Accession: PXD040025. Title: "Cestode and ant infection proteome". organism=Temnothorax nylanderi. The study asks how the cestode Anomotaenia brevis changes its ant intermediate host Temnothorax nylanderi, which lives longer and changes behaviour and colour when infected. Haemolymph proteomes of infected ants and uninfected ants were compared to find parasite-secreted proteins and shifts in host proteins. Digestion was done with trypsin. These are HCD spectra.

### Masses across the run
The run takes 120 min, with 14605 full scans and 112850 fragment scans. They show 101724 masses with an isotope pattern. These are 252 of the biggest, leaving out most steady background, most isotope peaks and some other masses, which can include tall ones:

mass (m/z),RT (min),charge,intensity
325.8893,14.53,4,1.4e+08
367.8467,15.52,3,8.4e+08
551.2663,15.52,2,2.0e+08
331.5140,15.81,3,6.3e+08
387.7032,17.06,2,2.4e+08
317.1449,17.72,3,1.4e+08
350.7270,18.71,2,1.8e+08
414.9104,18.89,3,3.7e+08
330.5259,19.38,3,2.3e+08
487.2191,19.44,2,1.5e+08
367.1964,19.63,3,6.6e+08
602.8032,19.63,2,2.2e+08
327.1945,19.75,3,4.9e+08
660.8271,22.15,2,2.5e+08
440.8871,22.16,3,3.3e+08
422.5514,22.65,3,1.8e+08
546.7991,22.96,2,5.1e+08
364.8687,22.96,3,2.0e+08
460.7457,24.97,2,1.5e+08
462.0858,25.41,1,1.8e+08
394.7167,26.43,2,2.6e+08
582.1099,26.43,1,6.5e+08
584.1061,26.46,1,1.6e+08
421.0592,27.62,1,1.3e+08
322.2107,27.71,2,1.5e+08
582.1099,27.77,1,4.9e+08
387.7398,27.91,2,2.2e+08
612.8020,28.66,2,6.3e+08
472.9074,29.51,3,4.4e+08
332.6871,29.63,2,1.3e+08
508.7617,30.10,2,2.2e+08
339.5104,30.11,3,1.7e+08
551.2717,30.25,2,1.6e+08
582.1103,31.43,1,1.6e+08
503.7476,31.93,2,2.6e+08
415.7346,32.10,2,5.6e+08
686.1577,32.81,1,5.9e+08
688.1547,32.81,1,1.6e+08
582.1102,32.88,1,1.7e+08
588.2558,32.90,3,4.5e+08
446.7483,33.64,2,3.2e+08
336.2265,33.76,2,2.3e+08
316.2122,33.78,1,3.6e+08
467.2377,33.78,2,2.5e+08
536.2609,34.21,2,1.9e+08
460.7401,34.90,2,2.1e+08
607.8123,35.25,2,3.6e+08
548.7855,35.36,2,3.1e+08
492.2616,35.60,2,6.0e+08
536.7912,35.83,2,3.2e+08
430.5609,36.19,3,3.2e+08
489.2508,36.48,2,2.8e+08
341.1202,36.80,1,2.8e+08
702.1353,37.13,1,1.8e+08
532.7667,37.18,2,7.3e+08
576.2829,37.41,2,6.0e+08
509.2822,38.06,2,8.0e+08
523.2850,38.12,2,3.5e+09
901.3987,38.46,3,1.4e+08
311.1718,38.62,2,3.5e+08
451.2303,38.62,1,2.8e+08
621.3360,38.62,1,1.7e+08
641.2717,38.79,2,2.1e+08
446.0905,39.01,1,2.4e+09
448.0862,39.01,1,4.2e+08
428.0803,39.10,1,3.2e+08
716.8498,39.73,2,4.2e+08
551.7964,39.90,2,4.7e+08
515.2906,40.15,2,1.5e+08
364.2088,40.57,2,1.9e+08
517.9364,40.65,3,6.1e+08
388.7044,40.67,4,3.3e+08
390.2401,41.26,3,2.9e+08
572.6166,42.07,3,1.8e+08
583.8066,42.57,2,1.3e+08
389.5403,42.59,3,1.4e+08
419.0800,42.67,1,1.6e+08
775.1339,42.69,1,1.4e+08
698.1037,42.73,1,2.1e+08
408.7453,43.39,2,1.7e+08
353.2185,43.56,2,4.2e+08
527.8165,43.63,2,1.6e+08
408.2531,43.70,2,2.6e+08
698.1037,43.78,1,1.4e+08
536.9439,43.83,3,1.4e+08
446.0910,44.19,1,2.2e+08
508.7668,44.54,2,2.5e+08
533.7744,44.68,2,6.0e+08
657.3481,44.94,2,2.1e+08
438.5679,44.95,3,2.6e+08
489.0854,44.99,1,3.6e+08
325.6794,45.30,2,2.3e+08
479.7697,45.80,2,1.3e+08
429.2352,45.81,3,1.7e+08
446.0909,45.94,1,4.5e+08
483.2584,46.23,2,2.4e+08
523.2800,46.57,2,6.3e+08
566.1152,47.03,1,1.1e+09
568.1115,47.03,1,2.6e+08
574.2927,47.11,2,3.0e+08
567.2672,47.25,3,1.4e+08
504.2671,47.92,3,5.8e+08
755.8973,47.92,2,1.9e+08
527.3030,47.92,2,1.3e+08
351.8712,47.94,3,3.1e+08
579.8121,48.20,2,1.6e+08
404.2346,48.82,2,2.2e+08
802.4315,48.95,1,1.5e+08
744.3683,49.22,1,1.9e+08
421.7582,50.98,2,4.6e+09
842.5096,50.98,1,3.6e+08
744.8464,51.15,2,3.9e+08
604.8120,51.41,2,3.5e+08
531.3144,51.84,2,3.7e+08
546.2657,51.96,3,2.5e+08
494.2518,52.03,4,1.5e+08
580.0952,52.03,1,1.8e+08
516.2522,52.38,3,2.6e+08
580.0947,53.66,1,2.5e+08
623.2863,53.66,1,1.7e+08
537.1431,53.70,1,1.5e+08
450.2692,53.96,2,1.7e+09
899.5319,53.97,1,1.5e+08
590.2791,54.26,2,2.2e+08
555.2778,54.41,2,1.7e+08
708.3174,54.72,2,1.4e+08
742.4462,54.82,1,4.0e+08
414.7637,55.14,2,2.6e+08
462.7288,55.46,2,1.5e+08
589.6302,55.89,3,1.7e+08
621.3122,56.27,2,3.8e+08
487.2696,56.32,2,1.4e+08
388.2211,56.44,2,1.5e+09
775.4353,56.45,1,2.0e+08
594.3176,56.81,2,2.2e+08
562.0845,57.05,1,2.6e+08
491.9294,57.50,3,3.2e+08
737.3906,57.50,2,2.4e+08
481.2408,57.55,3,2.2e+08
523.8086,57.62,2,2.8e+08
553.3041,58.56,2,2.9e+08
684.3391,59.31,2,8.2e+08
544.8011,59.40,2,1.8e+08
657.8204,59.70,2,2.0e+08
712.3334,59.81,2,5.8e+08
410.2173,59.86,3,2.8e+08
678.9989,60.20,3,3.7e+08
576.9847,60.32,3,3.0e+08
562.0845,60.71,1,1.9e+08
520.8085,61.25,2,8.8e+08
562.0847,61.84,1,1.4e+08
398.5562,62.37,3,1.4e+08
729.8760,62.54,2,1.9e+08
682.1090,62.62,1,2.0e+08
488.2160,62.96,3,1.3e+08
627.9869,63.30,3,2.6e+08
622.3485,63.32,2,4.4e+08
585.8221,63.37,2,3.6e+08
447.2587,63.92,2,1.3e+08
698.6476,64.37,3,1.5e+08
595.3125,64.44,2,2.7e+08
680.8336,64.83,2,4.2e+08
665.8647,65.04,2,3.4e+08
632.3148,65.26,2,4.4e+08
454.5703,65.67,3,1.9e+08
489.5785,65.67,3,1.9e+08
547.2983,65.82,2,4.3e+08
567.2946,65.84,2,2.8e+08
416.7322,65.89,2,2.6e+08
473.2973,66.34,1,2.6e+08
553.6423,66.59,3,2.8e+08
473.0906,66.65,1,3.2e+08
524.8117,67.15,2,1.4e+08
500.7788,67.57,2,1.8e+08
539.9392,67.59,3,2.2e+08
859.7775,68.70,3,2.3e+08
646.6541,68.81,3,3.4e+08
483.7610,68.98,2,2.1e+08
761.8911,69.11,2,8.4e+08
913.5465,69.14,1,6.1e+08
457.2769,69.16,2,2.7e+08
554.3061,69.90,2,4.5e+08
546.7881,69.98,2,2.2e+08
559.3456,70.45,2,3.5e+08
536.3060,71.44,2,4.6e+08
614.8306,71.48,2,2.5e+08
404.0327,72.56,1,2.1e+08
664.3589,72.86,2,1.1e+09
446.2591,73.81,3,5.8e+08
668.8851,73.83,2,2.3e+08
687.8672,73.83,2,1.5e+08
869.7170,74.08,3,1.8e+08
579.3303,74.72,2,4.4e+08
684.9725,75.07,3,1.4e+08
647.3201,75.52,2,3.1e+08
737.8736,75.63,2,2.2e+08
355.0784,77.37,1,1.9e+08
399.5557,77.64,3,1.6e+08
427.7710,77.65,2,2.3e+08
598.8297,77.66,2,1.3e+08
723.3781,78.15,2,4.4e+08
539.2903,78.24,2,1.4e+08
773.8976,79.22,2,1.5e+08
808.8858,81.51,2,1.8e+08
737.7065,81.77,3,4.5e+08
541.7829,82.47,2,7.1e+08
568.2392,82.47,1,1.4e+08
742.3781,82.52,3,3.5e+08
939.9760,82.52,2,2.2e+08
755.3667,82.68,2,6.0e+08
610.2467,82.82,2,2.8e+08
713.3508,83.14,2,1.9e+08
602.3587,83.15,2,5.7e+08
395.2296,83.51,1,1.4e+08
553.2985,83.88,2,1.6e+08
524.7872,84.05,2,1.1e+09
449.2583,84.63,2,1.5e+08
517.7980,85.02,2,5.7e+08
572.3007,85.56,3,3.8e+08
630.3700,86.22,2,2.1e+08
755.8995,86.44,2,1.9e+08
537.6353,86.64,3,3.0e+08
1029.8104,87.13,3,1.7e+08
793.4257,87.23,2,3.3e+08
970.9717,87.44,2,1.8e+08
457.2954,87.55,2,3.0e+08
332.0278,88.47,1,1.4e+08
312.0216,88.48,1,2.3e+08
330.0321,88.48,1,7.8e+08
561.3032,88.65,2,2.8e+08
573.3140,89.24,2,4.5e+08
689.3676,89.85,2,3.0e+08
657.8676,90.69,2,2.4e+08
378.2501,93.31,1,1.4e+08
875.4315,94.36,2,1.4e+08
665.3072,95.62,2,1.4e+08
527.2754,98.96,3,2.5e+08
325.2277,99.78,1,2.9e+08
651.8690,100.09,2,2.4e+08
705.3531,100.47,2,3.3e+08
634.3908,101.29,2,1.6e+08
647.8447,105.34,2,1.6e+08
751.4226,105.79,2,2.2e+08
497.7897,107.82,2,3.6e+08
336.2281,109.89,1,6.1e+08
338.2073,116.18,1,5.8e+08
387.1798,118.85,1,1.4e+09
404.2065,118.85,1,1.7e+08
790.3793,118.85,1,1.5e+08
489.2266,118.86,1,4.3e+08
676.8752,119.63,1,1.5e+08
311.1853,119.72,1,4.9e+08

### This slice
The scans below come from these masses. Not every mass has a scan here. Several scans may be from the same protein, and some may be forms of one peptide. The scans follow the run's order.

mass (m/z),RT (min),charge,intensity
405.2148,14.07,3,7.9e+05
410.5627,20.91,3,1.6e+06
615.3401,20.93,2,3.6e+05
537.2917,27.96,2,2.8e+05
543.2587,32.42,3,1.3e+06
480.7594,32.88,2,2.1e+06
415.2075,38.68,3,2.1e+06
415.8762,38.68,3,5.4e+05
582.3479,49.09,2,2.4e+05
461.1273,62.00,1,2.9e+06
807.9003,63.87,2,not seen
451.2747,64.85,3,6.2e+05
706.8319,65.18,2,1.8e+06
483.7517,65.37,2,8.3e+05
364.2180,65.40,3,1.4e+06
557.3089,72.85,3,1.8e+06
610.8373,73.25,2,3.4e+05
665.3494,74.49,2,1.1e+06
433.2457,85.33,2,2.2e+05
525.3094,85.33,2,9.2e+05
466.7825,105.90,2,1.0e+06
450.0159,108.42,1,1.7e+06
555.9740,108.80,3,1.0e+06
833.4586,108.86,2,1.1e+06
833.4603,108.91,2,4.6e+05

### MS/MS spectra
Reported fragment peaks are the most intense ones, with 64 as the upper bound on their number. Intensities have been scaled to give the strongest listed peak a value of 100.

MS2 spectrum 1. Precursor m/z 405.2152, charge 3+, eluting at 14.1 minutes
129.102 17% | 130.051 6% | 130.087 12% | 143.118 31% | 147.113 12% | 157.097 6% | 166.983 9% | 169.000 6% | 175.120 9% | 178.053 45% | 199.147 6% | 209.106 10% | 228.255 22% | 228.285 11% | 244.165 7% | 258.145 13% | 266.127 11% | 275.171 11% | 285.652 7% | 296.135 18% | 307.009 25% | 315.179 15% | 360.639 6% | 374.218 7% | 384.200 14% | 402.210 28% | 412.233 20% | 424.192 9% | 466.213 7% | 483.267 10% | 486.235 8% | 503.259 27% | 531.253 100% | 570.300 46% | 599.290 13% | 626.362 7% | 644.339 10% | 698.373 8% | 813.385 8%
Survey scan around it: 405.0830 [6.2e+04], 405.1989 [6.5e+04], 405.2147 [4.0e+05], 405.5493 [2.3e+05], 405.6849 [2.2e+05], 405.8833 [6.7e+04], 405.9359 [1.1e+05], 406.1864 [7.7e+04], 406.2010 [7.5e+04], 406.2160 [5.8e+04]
Ion assignments: y1 at 147.113 | y2 at 275.171 | y3 at 412.233 | y4 at 483.267 | y5 at 570.300 | y5++ at 285.652 | b3 at 315.179 | b4 at 402.210 | b5 at 531.253 | b5++ at 266.127 | b6 at 644.339 | y1-H2O at 129.102 | y1-NH3 at 130.087 | y2-NH3 at 258.145 | b4-H2O at 384.200 | a4 at 374.218 | a5 at 503.259 | int(AH) at 209.106 | int(SAH) at 296.135 | int(SAHQ) at 424.192
Likeliest peptide: RASSELSAHQK
Chance of being right: 0.99
Source protein: Proteasome subunit alpha type-1 (LOC112456790, A0A6J1PZI3, Temnothorax curvispinosus)

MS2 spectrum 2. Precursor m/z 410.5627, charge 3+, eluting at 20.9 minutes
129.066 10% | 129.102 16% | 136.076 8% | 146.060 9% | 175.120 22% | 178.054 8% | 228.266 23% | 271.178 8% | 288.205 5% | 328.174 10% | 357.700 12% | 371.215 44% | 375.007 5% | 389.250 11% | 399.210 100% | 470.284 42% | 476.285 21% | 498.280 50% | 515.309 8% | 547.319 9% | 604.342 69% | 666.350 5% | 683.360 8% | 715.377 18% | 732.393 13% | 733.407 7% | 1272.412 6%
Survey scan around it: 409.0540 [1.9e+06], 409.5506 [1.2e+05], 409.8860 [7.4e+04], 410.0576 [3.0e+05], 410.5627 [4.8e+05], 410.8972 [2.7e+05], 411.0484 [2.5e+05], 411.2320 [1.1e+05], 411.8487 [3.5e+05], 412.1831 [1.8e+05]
Ion assignments: y1 at 175.120 | y2 at 288.205 | y3 at 389.250 | y4 at 476.285 | y5 at 547.319 | y6 at 604.342 | y7 at 732.393 | b4 at 328.174 | b5 at 399.210 | b6 at 498.280 | b8 at 683.360 | y2-NH3 at 271.178 | y7-NH3 at 715.377 | y7-H2O++ at 357.700 | a5 at 371.215 | a6 at 470.284 | int(GA) at 129.066
Likeliest peptide: RGGGAVQGASTIR
Chance of being right: 0.99
Source protein: Protein THEM6 (LOC112459848, A0A6J1QCE9, Temnothorax curvispinosus)

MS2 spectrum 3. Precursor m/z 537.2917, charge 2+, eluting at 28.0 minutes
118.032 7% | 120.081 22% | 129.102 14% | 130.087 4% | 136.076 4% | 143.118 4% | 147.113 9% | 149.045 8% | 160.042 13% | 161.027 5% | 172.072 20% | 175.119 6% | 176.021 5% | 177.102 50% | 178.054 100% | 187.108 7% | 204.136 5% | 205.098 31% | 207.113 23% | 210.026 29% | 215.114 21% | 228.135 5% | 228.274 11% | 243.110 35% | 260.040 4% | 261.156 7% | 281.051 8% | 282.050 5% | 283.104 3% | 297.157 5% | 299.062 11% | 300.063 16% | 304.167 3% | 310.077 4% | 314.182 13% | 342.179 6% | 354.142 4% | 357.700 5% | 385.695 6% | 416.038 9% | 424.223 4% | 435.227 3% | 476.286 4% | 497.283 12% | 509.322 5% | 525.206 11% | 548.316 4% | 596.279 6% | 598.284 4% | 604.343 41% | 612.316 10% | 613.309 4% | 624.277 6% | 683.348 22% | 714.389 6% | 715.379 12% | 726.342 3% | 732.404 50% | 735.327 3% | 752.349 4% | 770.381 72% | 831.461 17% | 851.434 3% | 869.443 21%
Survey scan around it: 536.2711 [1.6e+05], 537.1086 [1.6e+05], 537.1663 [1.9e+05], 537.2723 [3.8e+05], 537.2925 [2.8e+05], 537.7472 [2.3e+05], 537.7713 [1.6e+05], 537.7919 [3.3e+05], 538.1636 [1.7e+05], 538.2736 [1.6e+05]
Against scan 2, the neutral mass is about 156.10 Da lighter. The peaks in common include that scan's y1, y4, y6 and y7. Moved by the same mass: that scan's b4 to 172.072 (b3 here), b5 to 243.110 (b4 here), b6 to 342.179 (b5 here).
Ion assignments: y1 at 175.119 | y4 at 476.286 | y6 at 604.343 | y7 at 732.404 | y8 at 831.461 | b3 at 172.072 | b4 at 243.110 | b5 at 342.179 | y7-H2O at 714.389 | y7-NH3 at 715.379 | y7-H2O++ at 357.700 | a4 at 215.114 | a5 at 314.182 | int(GAV) at 228.135
Likeliest peptide: GGGAVQGASTIR
Chance of being right: 0.99
Source protein: Protein THEM6 (LOC112459848, A0A6J1QCE9, Temnothorax curvispinosus)

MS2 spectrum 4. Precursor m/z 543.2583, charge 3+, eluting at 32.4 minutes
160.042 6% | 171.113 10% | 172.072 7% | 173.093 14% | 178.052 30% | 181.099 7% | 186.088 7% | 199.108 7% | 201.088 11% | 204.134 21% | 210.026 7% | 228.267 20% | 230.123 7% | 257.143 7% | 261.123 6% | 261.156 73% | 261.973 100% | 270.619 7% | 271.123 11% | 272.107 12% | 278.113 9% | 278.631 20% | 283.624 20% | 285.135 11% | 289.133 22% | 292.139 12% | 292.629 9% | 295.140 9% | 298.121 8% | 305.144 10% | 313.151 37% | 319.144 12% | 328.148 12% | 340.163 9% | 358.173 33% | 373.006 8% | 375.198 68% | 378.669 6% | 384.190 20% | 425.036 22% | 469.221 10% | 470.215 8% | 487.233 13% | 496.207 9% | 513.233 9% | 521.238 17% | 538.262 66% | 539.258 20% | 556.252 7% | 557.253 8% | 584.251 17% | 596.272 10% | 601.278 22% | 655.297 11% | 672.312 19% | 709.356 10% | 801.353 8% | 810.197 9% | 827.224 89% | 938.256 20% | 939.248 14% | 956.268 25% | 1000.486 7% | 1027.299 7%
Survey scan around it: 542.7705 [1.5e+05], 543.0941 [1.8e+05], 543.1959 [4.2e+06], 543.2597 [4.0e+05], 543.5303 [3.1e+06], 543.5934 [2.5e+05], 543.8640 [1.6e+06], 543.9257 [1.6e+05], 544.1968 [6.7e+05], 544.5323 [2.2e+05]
Ion assignments: y5 at 596.272 | y6 at 709.356 | y9 at 1000.486 | y13++ at 672.312 | b2 at 285.135 | b4 at 470.215 | b5 at 557.253 | y3-H2O at 358.173 | y4-H2O at 521.238 | y4-H2O++ at 261.123 | b5-NH3++ at 270.619 | a2 at 257.143
Likeliest peptide: HFANSAPGHIGYNDK
Chance of being right: 0.90
Source protein: Elongation of very long chain fatty acids protein (LOC112461255, A0A6J1QNS4, Temnothorax curvispinosus)

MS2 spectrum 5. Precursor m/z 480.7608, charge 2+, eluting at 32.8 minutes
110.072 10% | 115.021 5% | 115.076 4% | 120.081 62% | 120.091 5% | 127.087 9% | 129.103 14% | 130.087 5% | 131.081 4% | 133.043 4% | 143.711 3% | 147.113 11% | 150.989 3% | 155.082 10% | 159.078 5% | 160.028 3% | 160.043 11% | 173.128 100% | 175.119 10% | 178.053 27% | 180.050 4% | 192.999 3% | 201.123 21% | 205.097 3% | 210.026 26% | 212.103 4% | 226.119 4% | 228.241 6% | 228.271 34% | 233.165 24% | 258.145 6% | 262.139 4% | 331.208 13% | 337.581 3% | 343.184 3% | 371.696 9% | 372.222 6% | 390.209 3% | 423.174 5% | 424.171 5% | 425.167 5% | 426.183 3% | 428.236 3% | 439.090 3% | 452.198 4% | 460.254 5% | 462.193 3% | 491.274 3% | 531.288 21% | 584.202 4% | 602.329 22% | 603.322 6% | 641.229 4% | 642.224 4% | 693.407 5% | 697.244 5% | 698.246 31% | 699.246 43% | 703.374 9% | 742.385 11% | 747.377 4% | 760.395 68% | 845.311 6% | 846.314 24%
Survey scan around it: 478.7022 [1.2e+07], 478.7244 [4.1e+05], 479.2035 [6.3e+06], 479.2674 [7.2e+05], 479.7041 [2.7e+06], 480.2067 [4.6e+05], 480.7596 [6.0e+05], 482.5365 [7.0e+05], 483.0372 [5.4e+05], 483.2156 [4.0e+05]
Ion assignments: y1 at 175.119 | y3 at 331.208 | y4 at 460.254 | y5 at 531.288 | y6 at 602.329 | y7 at 703.374 | y8 at 760.395 | b2 at 201.123 | b3 at 258.145 | y7-H2O++ at 343.184 | y8-H2O at 742.385 | y8-H2O++ at 371.696 | y9-H2O++ at 428.236 | a2 at 173.128
Likeliest peptide: SLGTAAEGVR
Chance of being right: 0.99
Source protein: Glycine N-methyltransferase (LOC112463230, A0A6J1QTN6, Temnothorax curvispinosus)

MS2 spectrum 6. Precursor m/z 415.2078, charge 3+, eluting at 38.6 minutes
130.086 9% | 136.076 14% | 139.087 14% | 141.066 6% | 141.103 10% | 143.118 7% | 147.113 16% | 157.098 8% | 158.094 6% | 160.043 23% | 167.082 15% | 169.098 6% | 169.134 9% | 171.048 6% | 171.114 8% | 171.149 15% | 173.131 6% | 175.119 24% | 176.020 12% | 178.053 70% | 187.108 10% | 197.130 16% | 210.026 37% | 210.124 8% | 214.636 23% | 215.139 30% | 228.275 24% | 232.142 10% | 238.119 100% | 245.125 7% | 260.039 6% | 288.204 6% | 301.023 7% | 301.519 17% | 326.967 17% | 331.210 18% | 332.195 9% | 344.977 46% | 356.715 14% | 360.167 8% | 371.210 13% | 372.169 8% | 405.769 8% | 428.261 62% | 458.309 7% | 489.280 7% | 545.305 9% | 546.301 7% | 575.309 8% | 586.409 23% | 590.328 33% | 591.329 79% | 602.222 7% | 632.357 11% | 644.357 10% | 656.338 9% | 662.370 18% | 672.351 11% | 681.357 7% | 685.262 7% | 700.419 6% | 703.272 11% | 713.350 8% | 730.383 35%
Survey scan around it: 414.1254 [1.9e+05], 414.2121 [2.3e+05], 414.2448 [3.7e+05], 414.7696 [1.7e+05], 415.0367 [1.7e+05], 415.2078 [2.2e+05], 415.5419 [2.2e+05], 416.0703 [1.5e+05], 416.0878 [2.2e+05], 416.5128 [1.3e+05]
Ion assignments: y1 at 175.119 | y2 at 232.142 | y3 at 331.210 | y4 at 428.261 | y4++ at 214.636 | b3 at 372.169 | b5 at 602.222 | b6 at 703.272 | y1-NH3 at 158.094 | b6-H2O at 685.262 | imm Y at 136.076
Likeliest peptide: YAHDDTLPVGR
Chance of being right: 0.99
Source protein: Proteasome subunit alpha type-1 (LOC112456790, A0A6J1PZI3, Temnothorax curvispinosus)

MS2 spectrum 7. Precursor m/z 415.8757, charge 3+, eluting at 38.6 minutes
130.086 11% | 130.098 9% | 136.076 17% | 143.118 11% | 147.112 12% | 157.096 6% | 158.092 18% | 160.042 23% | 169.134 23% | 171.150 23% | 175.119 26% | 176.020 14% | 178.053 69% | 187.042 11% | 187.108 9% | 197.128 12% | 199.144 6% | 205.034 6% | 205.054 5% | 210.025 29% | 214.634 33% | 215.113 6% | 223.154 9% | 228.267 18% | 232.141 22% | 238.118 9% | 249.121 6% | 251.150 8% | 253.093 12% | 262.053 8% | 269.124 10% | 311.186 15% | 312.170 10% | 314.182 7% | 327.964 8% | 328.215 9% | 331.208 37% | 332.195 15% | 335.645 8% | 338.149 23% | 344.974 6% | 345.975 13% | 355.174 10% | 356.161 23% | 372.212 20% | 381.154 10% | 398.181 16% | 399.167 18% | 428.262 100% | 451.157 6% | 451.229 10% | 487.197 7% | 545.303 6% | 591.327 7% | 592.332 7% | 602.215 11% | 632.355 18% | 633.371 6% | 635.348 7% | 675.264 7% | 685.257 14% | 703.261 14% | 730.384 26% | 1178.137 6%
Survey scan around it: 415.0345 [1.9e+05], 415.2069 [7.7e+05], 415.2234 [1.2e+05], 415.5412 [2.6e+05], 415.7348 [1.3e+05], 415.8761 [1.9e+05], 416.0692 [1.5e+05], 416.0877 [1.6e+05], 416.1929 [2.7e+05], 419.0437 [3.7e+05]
Ion assignments: y1 at 175.119 | y2 at 232.141 | y3 at 331.208 | y4 at 428.262 | y4++ at 214.634 | b4 at 487.197 | b5 at 602.215 | b6 at 703.261 | y1-NH3 at 158.092 | y2-NH3 at 215.113 | y3-NH3 at 314.182 | b6-H2O at 685.257 | imm Y at 136.076
Likeliest peptide: YAHDDTLPVGR isolated at M+2
Chance of being right: 0.99
Source protein: Proteasome subunit alpha type-1 (LOC112456790, A0A6J1PZI3, Temnothorax curvispinosus)

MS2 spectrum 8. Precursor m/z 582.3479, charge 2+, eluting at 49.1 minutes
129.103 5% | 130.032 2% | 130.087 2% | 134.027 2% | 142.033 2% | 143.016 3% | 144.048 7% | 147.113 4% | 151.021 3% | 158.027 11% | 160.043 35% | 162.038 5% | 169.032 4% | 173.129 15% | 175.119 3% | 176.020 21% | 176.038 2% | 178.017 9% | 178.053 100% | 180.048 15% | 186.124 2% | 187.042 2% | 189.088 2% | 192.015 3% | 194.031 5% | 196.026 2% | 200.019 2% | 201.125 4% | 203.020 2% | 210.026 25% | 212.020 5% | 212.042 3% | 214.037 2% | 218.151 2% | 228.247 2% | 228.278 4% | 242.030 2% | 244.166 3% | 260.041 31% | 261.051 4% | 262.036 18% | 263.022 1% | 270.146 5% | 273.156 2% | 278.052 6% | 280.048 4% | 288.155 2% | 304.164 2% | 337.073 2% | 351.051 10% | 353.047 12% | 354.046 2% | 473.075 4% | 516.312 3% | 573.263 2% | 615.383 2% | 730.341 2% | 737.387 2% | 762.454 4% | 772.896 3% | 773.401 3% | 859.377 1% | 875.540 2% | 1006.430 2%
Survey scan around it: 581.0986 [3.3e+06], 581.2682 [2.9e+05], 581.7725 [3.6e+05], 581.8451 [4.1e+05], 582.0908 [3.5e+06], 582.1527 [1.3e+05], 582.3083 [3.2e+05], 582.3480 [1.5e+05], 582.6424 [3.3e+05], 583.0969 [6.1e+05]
Ion assignments: y1 at 147.113 | y2 at 244.166 | y5 at 516.312 | y6 at 615.383 | y7 at 762.454 | y8 at 875.540 | b2 at 189.088 | b3 at 288.155 | y1-H2O at 129.103 | y1-NH3 at 130.087 | b3-H2O at 270.146
Likeliest peptide: TSVLFVSGKPK isolated at M+1
Chance of being right: 0.90
Source protein: Glycine N-methyltransferase (LOC112463230, A0A6J1QTN6, Temnothorax curvispinosus)

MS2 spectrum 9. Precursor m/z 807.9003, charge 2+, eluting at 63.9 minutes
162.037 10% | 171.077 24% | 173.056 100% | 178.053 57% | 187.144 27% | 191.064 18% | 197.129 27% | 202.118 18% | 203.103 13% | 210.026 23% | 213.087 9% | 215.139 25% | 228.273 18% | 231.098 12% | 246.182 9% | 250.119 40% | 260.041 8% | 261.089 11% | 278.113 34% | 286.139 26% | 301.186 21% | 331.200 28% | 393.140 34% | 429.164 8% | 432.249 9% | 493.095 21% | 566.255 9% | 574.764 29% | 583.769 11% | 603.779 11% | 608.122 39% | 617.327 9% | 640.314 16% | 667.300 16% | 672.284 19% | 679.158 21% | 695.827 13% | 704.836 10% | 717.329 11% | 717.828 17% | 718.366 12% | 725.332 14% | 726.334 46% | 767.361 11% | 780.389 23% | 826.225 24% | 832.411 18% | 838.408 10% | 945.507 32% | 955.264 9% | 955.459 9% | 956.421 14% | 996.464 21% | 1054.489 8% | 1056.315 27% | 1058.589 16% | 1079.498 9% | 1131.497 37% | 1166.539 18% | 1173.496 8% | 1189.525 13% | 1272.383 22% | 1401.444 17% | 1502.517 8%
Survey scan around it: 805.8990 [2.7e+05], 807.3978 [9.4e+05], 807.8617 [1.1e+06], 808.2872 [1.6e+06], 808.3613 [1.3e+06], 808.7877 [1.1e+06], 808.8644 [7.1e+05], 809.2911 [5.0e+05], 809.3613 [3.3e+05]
Ion assignments: y3 at 331.200 | y4 at 432.249 | y6 at 617.327 | y7 at 718.366 | y8 at 832.411 | y9 at 945.507 | y10 at 1058.589 | b2 at 278.113 | b3 at 393.140 | b9 at 1054.489 | b2-NH3 at 261.089 | a2 at 250.119
Likeliest peptide: NYDYIINTGQTPSK isolated at M+1
Chance of being right: 0.99
Source protein: Glycine N-methyltransferase (LOC112463230, A0A6J1QTN6, Temnothorax curvispinosus)

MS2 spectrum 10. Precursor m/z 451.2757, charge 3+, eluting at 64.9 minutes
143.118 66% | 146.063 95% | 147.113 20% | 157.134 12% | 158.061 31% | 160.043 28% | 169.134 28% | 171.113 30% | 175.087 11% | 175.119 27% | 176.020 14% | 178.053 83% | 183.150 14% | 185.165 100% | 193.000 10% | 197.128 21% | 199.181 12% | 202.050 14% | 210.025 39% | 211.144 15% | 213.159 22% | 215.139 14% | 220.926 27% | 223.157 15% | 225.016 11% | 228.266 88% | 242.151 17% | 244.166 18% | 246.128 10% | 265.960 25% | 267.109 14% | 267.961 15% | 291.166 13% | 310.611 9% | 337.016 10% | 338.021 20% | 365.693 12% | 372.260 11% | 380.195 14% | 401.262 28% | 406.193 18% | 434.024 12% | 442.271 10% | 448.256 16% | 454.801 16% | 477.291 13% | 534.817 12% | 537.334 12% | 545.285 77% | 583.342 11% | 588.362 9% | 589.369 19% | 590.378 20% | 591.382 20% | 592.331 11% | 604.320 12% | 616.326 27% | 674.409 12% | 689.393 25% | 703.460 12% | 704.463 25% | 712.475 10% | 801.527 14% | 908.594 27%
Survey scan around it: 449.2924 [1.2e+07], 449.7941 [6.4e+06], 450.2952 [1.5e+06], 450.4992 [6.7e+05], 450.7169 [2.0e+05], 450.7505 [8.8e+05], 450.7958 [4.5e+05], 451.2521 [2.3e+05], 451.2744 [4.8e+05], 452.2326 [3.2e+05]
Ion assignments: y1 at 147.113 | y2 at 244.166 | y3 at 372.260 | y6 at 712.475 | y8 at 908.594 | y8++ at 454.801 | y9++ at 534.817 | b2 at 171.113 | a2 at 143.118
Likeliest peptide: AVLC[+57.0215]PVLQVKPK
Chance of being right: 0.90
Source protein: Ras-related protein Rac1 (LOC112467950, A0A6J1RD27, Temnothorax curvispinosus)

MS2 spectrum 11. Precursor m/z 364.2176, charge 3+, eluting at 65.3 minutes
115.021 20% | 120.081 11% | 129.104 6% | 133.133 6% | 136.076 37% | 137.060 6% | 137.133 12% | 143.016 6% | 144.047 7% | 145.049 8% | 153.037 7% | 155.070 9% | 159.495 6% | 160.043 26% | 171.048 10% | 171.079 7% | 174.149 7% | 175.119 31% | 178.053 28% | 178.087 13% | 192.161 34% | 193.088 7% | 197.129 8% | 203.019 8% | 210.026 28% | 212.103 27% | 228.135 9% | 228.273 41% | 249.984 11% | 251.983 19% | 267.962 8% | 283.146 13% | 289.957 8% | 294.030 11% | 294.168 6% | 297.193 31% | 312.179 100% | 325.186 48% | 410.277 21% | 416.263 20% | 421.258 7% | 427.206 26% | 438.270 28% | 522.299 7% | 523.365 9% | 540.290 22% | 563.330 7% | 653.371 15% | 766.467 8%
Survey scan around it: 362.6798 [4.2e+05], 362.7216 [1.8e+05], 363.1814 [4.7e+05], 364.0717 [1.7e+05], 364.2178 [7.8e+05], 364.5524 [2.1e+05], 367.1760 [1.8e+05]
Ion assignments: y1 at 175.119 | y2 at 312.179 | y3 at 427.206 | y4 at 540.290 | y5 at 653.371 | y6 at 766.467 | b3 at 212.103 | b4 at 325.186 | b5 at 438.270 | y2-H2O at 294.168 | a4 at 297.193 | a5 at 410.277 | int(GGL) at 228.135
Likeliest peptide: PGGLLLIDHR
Chance of being right: 0.99
Source protein: Glycine N-methyltransferase (LOC112463230, A0A6J1QTN6, Temnothorax curvispinosus)

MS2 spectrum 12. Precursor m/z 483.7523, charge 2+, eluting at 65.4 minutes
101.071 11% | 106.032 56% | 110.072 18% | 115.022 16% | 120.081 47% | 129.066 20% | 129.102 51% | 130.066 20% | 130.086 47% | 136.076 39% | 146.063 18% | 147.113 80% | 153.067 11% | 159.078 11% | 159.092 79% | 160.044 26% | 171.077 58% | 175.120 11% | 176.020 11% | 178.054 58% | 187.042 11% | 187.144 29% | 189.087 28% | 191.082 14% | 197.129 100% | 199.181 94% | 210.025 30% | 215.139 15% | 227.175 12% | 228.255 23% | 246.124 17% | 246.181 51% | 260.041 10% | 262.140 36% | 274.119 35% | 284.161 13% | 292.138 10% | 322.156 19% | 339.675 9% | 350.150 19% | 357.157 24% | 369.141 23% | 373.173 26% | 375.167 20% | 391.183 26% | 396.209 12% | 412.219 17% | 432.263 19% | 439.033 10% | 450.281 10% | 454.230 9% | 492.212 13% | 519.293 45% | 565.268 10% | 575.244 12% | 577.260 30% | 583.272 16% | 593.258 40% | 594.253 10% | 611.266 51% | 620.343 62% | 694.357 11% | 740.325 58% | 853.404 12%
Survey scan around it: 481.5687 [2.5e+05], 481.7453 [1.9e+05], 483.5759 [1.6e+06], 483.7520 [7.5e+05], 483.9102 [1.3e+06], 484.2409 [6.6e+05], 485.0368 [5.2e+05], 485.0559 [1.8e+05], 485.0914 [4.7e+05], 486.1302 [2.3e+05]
Ion assignments: y1 at 147.113 | y2 at 262.140 | y3 at 391.183 | y4 at 577.260 | y5 at 740.325 | y6 at 853.404 | b2 at 227.175 | y1-H2O at 129.102 | y1-NH3 at 130.086 | y3-H2O at 373.173 | a2 at 199.181 | imm Y at 136.076 | imm W at 159.092
Likeliest peptide: LIYWEDK
Chance of being right: 0.99
Source protein: Protein THEM6 (LOC112459848, A0A6J1QCE9, Temnothorax curvispinosus)

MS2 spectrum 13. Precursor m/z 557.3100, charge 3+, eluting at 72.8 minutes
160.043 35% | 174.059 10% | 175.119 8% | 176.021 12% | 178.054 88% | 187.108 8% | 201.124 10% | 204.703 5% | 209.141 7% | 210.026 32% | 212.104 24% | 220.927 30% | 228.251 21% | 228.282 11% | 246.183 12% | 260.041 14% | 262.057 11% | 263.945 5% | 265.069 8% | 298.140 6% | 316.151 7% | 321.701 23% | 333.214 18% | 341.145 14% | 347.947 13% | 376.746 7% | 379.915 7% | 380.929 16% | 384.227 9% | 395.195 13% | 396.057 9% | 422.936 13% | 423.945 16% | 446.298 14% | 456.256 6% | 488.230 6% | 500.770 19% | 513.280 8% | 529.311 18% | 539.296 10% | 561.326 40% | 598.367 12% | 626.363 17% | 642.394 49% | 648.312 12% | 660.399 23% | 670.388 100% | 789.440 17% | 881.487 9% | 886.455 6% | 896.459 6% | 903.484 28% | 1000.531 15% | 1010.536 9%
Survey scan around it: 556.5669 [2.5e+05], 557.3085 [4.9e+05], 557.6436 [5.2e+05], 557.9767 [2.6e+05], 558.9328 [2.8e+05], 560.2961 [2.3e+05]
Ion assignments: y2 at 246.183 | y3 at 333.214 | y4 at 446.298 | y5 at 561.326 | y6 at 660.399 | y7 at 789.440 | y8 at 903.484 | y9 at 1000.531 | y9++ at 500.770 | b4 at 456.256 | b6 at 670.388 | b7++ at 384.227 | b8 at 881.487 | b9 at 1010.536 | y6-H2O at 642.394 | y8-NH3 at 886.455 | b5-H2O at 539.296 | int(SV) at 187.108 | int(LS) at 201.124 | int(PN) at 212.104 | int(DLS-H2O) at 298.140 | int(DLS) at 316.151 | int(PNE) at 341.145
Likeliest peptide: ALRDTLPNEVDLSVK
Chance of being right: 0.99
Source protein: Proteasome subunit alpha type-1 (LOC112456790, A0A6J1PZI3, Temnothorax curvispinosus)

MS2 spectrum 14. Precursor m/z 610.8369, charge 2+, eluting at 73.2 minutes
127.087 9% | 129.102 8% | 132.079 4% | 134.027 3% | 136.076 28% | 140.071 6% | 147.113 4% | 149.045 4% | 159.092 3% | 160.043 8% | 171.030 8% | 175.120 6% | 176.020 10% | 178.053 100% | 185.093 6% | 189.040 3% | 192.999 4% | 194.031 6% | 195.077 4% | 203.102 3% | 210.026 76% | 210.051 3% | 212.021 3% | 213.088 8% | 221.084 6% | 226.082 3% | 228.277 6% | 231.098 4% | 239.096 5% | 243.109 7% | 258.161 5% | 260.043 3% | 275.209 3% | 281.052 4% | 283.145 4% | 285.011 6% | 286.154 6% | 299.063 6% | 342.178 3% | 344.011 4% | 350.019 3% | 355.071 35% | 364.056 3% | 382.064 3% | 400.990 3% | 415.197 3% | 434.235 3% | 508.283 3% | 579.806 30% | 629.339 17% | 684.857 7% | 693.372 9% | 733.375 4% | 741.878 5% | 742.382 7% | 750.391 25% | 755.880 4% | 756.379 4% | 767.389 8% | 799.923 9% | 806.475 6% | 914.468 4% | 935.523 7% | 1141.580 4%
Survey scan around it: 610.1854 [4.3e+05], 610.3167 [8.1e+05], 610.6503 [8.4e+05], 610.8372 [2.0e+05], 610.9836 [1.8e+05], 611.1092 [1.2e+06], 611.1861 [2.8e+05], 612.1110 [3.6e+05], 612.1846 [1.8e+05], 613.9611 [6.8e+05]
Ion assignments: y1 at 147.113 | y2 at 275.209 | y7 at 806.475 | y8 at 935.523 | b2 at 286.154 | b3 at 415.197 | y1-H2O at 129.102 | a2 at 258.161 | imm W at 159.092
Likeliest peptide: VWEVFIGDKK
Chance of being right: 0.90
Source protein: Glycine N-methyltransferase (LOC112463230, A0A6J1QTN6, Temnothorax curvispinosus)

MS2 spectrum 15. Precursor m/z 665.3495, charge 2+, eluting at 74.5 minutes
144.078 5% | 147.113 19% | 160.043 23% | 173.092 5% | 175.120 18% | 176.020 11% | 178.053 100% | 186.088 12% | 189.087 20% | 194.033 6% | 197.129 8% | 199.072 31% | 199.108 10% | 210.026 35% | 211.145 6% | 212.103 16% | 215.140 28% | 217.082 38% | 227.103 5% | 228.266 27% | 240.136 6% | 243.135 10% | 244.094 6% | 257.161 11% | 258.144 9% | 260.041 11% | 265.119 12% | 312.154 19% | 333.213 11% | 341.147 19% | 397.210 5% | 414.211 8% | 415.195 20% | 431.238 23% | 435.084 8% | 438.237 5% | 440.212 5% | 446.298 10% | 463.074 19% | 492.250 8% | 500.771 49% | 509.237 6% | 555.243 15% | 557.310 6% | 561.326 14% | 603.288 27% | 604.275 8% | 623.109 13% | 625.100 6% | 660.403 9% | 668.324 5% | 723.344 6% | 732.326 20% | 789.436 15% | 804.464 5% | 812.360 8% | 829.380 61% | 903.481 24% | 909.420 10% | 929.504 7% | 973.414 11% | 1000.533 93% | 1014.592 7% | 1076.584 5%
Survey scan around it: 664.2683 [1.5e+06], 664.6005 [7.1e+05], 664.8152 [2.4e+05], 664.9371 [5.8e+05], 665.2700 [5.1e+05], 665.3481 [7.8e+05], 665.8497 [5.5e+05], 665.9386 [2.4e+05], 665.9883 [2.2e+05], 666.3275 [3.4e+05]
Against scan 13, the neutral mass is about 340.22 Da lighter. Shared peaks include that scan's y3, y4, y5, y7, y8, y9 and y9++.
Ion assignments: y1 at 147.113 | y3 at 333.213 | y4 at 446.298 | y5 at 561.326 | y7 at 789.436 | y8 at 903.481 | y9 at 1000.533 | y9++ at 500.771 | y10++ at 557.310 | b2 at 217.082 | y9-NH3++ at 492.250 | b2-H2O at 199.072 | b3-H2O at 312.154 | a2 at 189.087 | int(PNE) at 341.147 | int(PNEV) at 440.212 | int(PNEVD) at 555.243 | int(PNEVDL) at 668.324
Likeliest peptide: DTLPNEVDLSVK
Chance of being right: 0.99
Source protein: Proteasome subunit alpha type-1 (LOC112456790, A0A6J1PZI3, Temnothorax curvispinosus)

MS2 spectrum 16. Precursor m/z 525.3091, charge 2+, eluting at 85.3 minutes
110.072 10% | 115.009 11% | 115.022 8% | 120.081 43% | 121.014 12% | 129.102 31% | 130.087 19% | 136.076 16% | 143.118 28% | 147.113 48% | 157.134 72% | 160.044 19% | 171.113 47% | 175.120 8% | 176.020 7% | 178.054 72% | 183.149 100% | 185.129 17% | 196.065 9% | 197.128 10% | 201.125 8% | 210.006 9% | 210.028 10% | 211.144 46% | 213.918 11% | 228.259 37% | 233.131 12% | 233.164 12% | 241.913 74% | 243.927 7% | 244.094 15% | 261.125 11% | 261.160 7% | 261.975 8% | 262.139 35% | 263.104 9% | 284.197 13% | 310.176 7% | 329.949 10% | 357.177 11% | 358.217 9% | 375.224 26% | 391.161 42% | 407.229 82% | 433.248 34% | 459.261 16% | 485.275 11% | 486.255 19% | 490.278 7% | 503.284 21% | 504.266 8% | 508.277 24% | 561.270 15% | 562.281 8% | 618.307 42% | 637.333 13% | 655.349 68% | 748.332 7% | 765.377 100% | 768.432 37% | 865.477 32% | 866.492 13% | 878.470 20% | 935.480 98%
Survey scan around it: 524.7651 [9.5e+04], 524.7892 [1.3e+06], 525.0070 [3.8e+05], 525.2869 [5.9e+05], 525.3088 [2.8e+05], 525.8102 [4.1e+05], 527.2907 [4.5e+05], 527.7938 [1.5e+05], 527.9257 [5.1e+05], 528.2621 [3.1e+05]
Ion assignments: y1 at 147.113 | y2 at 310.176 | y3 at 407.229 | y4 at 508.277 | y5 at 655.349 | y6 at 768.432 | y7 at 865.477 | y7++ at 433.248 | b2 at 185.129 | y1-H2O at 129.102 | y1-NH3 at 130.087 | y5-H2O at 637.333 | a2 at 157.134 | int(PIF) at 358.217 | int(PIFT) at 459.261 | imm F at 120.081 | imm Y at 136.076
Likeliest peptide: AIPIFTPYK
Chance of being right: 0.90
Source protein: Protein THEM6 (LOC112459848, A0A6J1QCE9, Temnothorax curvispinosus)

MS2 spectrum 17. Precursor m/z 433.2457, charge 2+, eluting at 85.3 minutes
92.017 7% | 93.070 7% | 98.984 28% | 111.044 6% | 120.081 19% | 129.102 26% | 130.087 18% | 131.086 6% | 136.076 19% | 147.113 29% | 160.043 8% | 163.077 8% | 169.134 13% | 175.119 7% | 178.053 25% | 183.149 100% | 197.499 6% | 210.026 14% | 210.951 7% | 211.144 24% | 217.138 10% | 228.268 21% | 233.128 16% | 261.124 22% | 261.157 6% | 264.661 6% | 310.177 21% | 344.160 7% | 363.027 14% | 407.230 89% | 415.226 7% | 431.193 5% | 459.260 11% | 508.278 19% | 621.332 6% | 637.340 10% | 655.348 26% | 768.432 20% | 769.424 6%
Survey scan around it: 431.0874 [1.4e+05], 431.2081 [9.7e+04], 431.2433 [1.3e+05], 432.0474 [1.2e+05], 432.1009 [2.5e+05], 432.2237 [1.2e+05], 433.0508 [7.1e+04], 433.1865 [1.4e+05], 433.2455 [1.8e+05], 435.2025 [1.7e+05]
Relative to scan 16, this peptide measures about 184.13 Da lighter. The two peak together, so the shorter may have broken off the longer in the ion source. The peaks in common include that scan's y1, y2, y3, y4, y5 and y6.
Ion assignments: y1 at 147.113 | y2 at 310.177 | y3 at 407.230 | y4 at 508.278 | y5 at 655.348 | y6 at 768.432 | b2 at 211.144 | b4 at 459.260 | y1-H2O at 129.102 | y1-NH3 at 130.087 | y5-H2O at 637.340 | a2 at 183.149 | int(PY-CO) at 233.128 | int(PY) at 261.124 | imm F at 120.081 | imm Y at 136.076
Likeliest peptide: PIFTPYK
Chance of being right: 0.99
Source protein: Protein THEM6 (LOC112459848, A0A6J1QCE9, Temnothorax curvispinosus)

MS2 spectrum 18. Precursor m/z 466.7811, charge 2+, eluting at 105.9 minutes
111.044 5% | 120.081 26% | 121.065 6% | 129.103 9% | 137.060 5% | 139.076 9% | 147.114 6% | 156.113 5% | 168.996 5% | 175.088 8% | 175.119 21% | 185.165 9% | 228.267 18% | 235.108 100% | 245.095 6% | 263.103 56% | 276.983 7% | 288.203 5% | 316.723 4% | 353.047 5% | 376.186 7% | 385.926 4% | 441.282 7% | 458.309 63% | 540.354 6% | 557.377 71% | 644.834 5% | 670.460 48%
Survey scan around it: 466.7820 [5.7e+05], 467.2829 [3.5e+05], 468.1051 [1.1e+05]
Ion assignments: y1 at 175.119 | y2 at 288.203 | y4 at 458.309 | y5 at 557.377 | y6 at 670.460 | b2 at 263.103 | b3 at 376.186 | y4-NH3 at 441.282 | y5-NH3 at 540.354 | b2-H2O at 245.095 | a2 at 235.108 | imm F at 120.081
Likeliest peptide: DFLVGLLR
Chance of being right: 0.85
Other possibilities: anything else [0.15]
Source protein: Glycine N-methyltransferase (LOC112463230, A0A6J1QTN6, Temnothorax curvispinosus)

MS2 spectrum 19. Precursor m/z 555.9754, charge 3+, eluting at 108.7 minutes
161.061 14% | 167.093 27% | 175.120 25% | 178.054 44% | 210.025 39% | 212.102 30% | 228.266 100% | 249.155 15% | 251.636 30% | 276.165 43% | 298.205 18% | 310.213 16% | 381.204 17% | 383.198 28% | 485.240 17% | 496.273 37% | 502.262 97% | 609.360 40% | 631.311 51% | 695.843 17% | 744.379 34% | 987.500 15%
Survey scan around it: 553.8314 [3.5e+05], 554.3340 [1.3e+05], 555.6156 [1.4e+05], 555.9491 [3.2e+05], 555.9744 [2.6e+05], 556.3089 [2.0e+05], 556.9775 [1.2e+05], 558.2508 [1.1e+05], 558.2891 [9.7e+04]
Ion assignments: y1 at 175.120 | y2 at 276.165 | y4 at 502.262 | y4++ at 251.636 | y5 at 631.311 | y6 at 744.379 | b3 at 310.213 | b5 at 496.273 | b6 at 609.360 | y4-NH3 at 485.240
Likeliest peptide: IPVADIIAEIEPETR
Chance of being right: 0.99
Source protein: Protein THEM6 (LOC112459848, A0A6J1QCE9, Temnothorax curvispinosus)

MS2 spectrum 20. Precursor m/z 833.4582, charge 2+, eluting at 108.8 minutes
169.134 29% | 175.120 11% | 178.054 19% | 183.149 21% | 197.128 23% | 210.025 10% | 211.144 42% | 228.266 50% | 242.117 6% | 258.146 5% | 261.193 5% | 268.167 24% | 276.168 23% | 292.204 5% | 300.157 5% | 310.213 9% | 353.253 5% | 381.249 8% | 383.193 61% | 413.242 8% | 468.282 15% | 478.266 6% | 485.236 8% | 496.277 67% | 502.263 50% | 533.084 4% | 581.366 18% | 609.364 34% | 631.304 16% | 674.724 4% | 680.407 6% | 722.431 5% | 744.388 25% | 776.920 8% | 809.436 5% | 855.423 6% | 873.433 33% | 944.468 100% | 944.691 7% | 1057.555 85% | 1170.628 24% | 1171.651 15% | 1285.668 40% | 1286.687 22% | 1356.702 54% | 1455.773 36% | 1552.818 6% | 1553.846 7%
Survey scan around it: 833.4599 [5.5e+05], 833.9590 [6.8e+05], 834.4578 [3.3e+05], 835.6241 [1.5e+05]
The same neutral mass as scan 19, in a different charge state and at about the same time. The peaks in common include scan 19's b3, b5, b6, y1, y2, y4, y5 and y6.
Ion assignments: y1 at 175.120 | y2 at 276.168 | y4 at 502.263 | y5 at 631.304 | y6 at 744.388 | y7 at 873.433 | y8 at 944.468 | y9 at 1057.555 | y10 at 1170.628 | y11 at 1285.668 | y12 at 1356.702 | y13 at 1455.773 | y14 at 1552.818 | y14++ at 776.920 | b2 at 211.144 | b3 at 310.213 | b4 at 381.249 | b5 at 496.277 | b6 at 609.364 | y4-NH3 at 485.236 | y7-H2O at 855.423 | b3-H2O at 292.204 | b5-H2O at 478.266 | a2 at 183.149 | a4 at 353.253 | a5 at 468.282 | a6 at 581.366 | int(PV-CO) at 169.134 | int(PV) at 197.128 | int(PVA) at 268.167 | int(ADI) at 300.157 | int(PVAD) at 383.193 | int(ADII) at 413.242
Likeliest peptide: IPVADIIAEIEPETR
Chance of being right: 0.99
Source protein: Protein THEM6 (LOC112459848, A0A6J1QCE9, Temnothorax curvispinosus)

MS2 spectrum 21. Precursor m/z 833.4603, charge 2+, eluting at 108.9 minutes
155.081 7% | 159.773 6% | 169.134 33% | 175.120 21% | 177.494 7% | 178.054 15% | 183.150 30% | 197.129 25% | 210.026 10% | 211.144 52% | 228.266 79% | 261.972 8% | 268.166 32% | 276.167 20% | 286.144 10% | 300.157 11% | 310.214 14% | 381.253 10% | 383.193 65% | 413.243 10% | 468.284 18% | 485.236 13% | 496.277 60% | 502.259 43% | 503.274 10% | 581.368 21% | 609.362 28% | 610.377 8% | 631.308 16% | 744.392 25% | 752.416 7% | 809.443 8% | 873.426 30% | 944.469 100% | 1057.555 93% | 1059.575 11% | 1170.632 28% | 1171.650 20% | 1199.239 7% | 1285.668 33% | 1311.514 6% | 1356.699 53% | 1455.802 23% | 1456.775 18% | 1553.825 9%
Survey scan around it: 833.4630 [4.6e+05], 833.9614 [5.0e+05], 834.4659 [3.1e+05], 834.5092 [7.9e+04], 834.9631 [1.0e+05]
Same neutral mass as scan 19, at another charge and at about the same time. Shared peaks include that scan's b3, b5, b6, y1, y2, y4, y5 and y6.
Ion assignments: y1 at 175.120 | y2 at 276.167 | y4 at 502.259 | y5 at 631.308 | y6 at 744.392 | y7 at 873.426 | y8 at 944.469 | y9 at 1057.555 | y10 at 1170.632 | y11 at 1285.668 | y12 at 1356.699 | b2 at 211.144 | b3 at 310.214 | b4 at 381.253 | b5 at 496.277 | b6 at 609.362 | y4-NH3 at 485.236 | a2 at 183.150 | a5 at 468.284 | a6 at 581.368 | int(PV-CO) at 169.134 | int(PV) at 197.129 | int(PVA) at 268.166 | int(ADI) at 300.157 | int(PVAD) at 383.193 | int(ADII) at 413.243
Likeliest peptide: IPVADIIAEIEPETR
Chance of being right: 0.99
Source protein: Protein THEM6 (LOC112459848, A0A6J1QCE9, Temnothorax curvispinosus)

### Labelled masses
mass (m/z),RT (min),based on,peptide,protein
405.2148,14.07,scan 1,RASSELSAHQK,Proteasome subunit alpha type-1 (A0A6J1PZI3)
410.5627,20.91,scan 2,RGGGAVQGASTIR,Protein THEM6 (A0A6J1QCE9)
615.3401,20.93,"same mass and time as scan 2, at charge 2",RGGGAVQGASTIR,Protein THEM6 (A0A6J1QCE9)
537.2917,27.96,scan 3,GGGAVQGASTIR,Protein THEM6 (A0A6J1QCE9)
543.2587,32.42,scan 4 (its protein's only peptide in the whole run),HFANSAPGHIGYNDK,Elongation of very long chain fatty acids protein (A0A6J1QNS4) (rests on one peptide)
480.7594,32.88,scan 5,SLGTAAEGVR,Glycine N-methyltransferase (A0A6J1QTN6)
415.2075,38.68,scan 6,YAHDDTLPVGR,Proteasome subunit alpha type-1 (A0A6J1PZI3)
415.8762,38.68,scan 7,YAHDDTLPVGR isolated at M+2,Proteasome subunit alpha type-1 (A0A6J1PZI3)
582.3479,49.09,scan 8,TSVLFVSGKPK isolated at M+1,Glycine N-methyltransferase (A0A6J1QTN6)
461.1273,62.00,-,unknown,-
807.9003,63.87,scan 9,NYDYIINTGQTPSK isolated at M+1,Glycine N-methyltransferase (A0A6J1QTN6)
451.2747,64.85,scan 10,AVLC[+57.0215]PVLQVKPK,Ras-related protein Rac1 (A0A6J1RD27)
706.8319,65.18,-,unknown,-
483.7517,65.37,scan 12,LIYWEDK,Protein THEM6 (A0A6J1QCE9)
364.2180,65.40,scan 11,PGGLLLIDHR,Glycine N-methyltransferase (A0A6J1QTN6)
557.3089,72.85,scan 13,ALRDTLPNEVDLSVK,Proteasome subunit alpha type-1 (A0A6J1PZI3)
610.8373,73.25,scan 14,VWEVFIGDKK,Glycine N-methyltransferase (A0A6J1QTN6)
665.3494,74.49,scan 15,DTLPNEVDLSVK,Proteasome subunit alpha type-1 (A0A6J1PZI3)
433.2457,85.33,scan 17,PIFTPYK,Protein THEM6 (A0A6J1QCE9)
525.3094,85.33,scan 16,AIPIFTPYK,Protein THEM6 (A0A6J1QCE9)
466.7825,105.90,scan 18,DFLVGLLR,Glycine N-methyltransferase (A0A6J1QTN6)
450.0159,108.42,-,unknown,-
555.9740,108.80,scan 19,IPVADIIAEIEPETR,Protein THEM6 (A0A6J1QCE9)
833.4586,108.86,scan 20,IPVADIIAEIEPETR,Protein THEM6 (A0A6J1QCE9)
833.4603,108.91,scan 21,IPVADIIAEIEPETR,Protein THEM6 (A0A6J1QCE9)

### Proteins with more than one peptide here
- Scans 1, 6, 7, 13 and 15: 4 peptides of Proteasome subunit alpha type-1 (LOC112456790, A0A6J1PZI3, Temnothorax curvispinosus). These scans cover residues 26-36, 72-82 and 169-183 of its 253 residues.
- Scans 2, 3, 12, 16, 17, 19, 20 and 21: 6 peptides of Protein THEM6 (LOC112459848, A0A6J1QCE9, Temnothorax curvispinosus). These scans cover residues 92-104, 108-116, 121-127 and 158-172 of its 198 residues.
- Scans 5, 8, 9, 11, 14 and 18: 6 peptides of Glycine N-methyltransferase (LOC112463230, A0A6J1QTN6, Temnothorax curvispinosus). These scans cover residues 10-19, 30-39, 47-54, 169-192 and 206-216 of its 292 residues.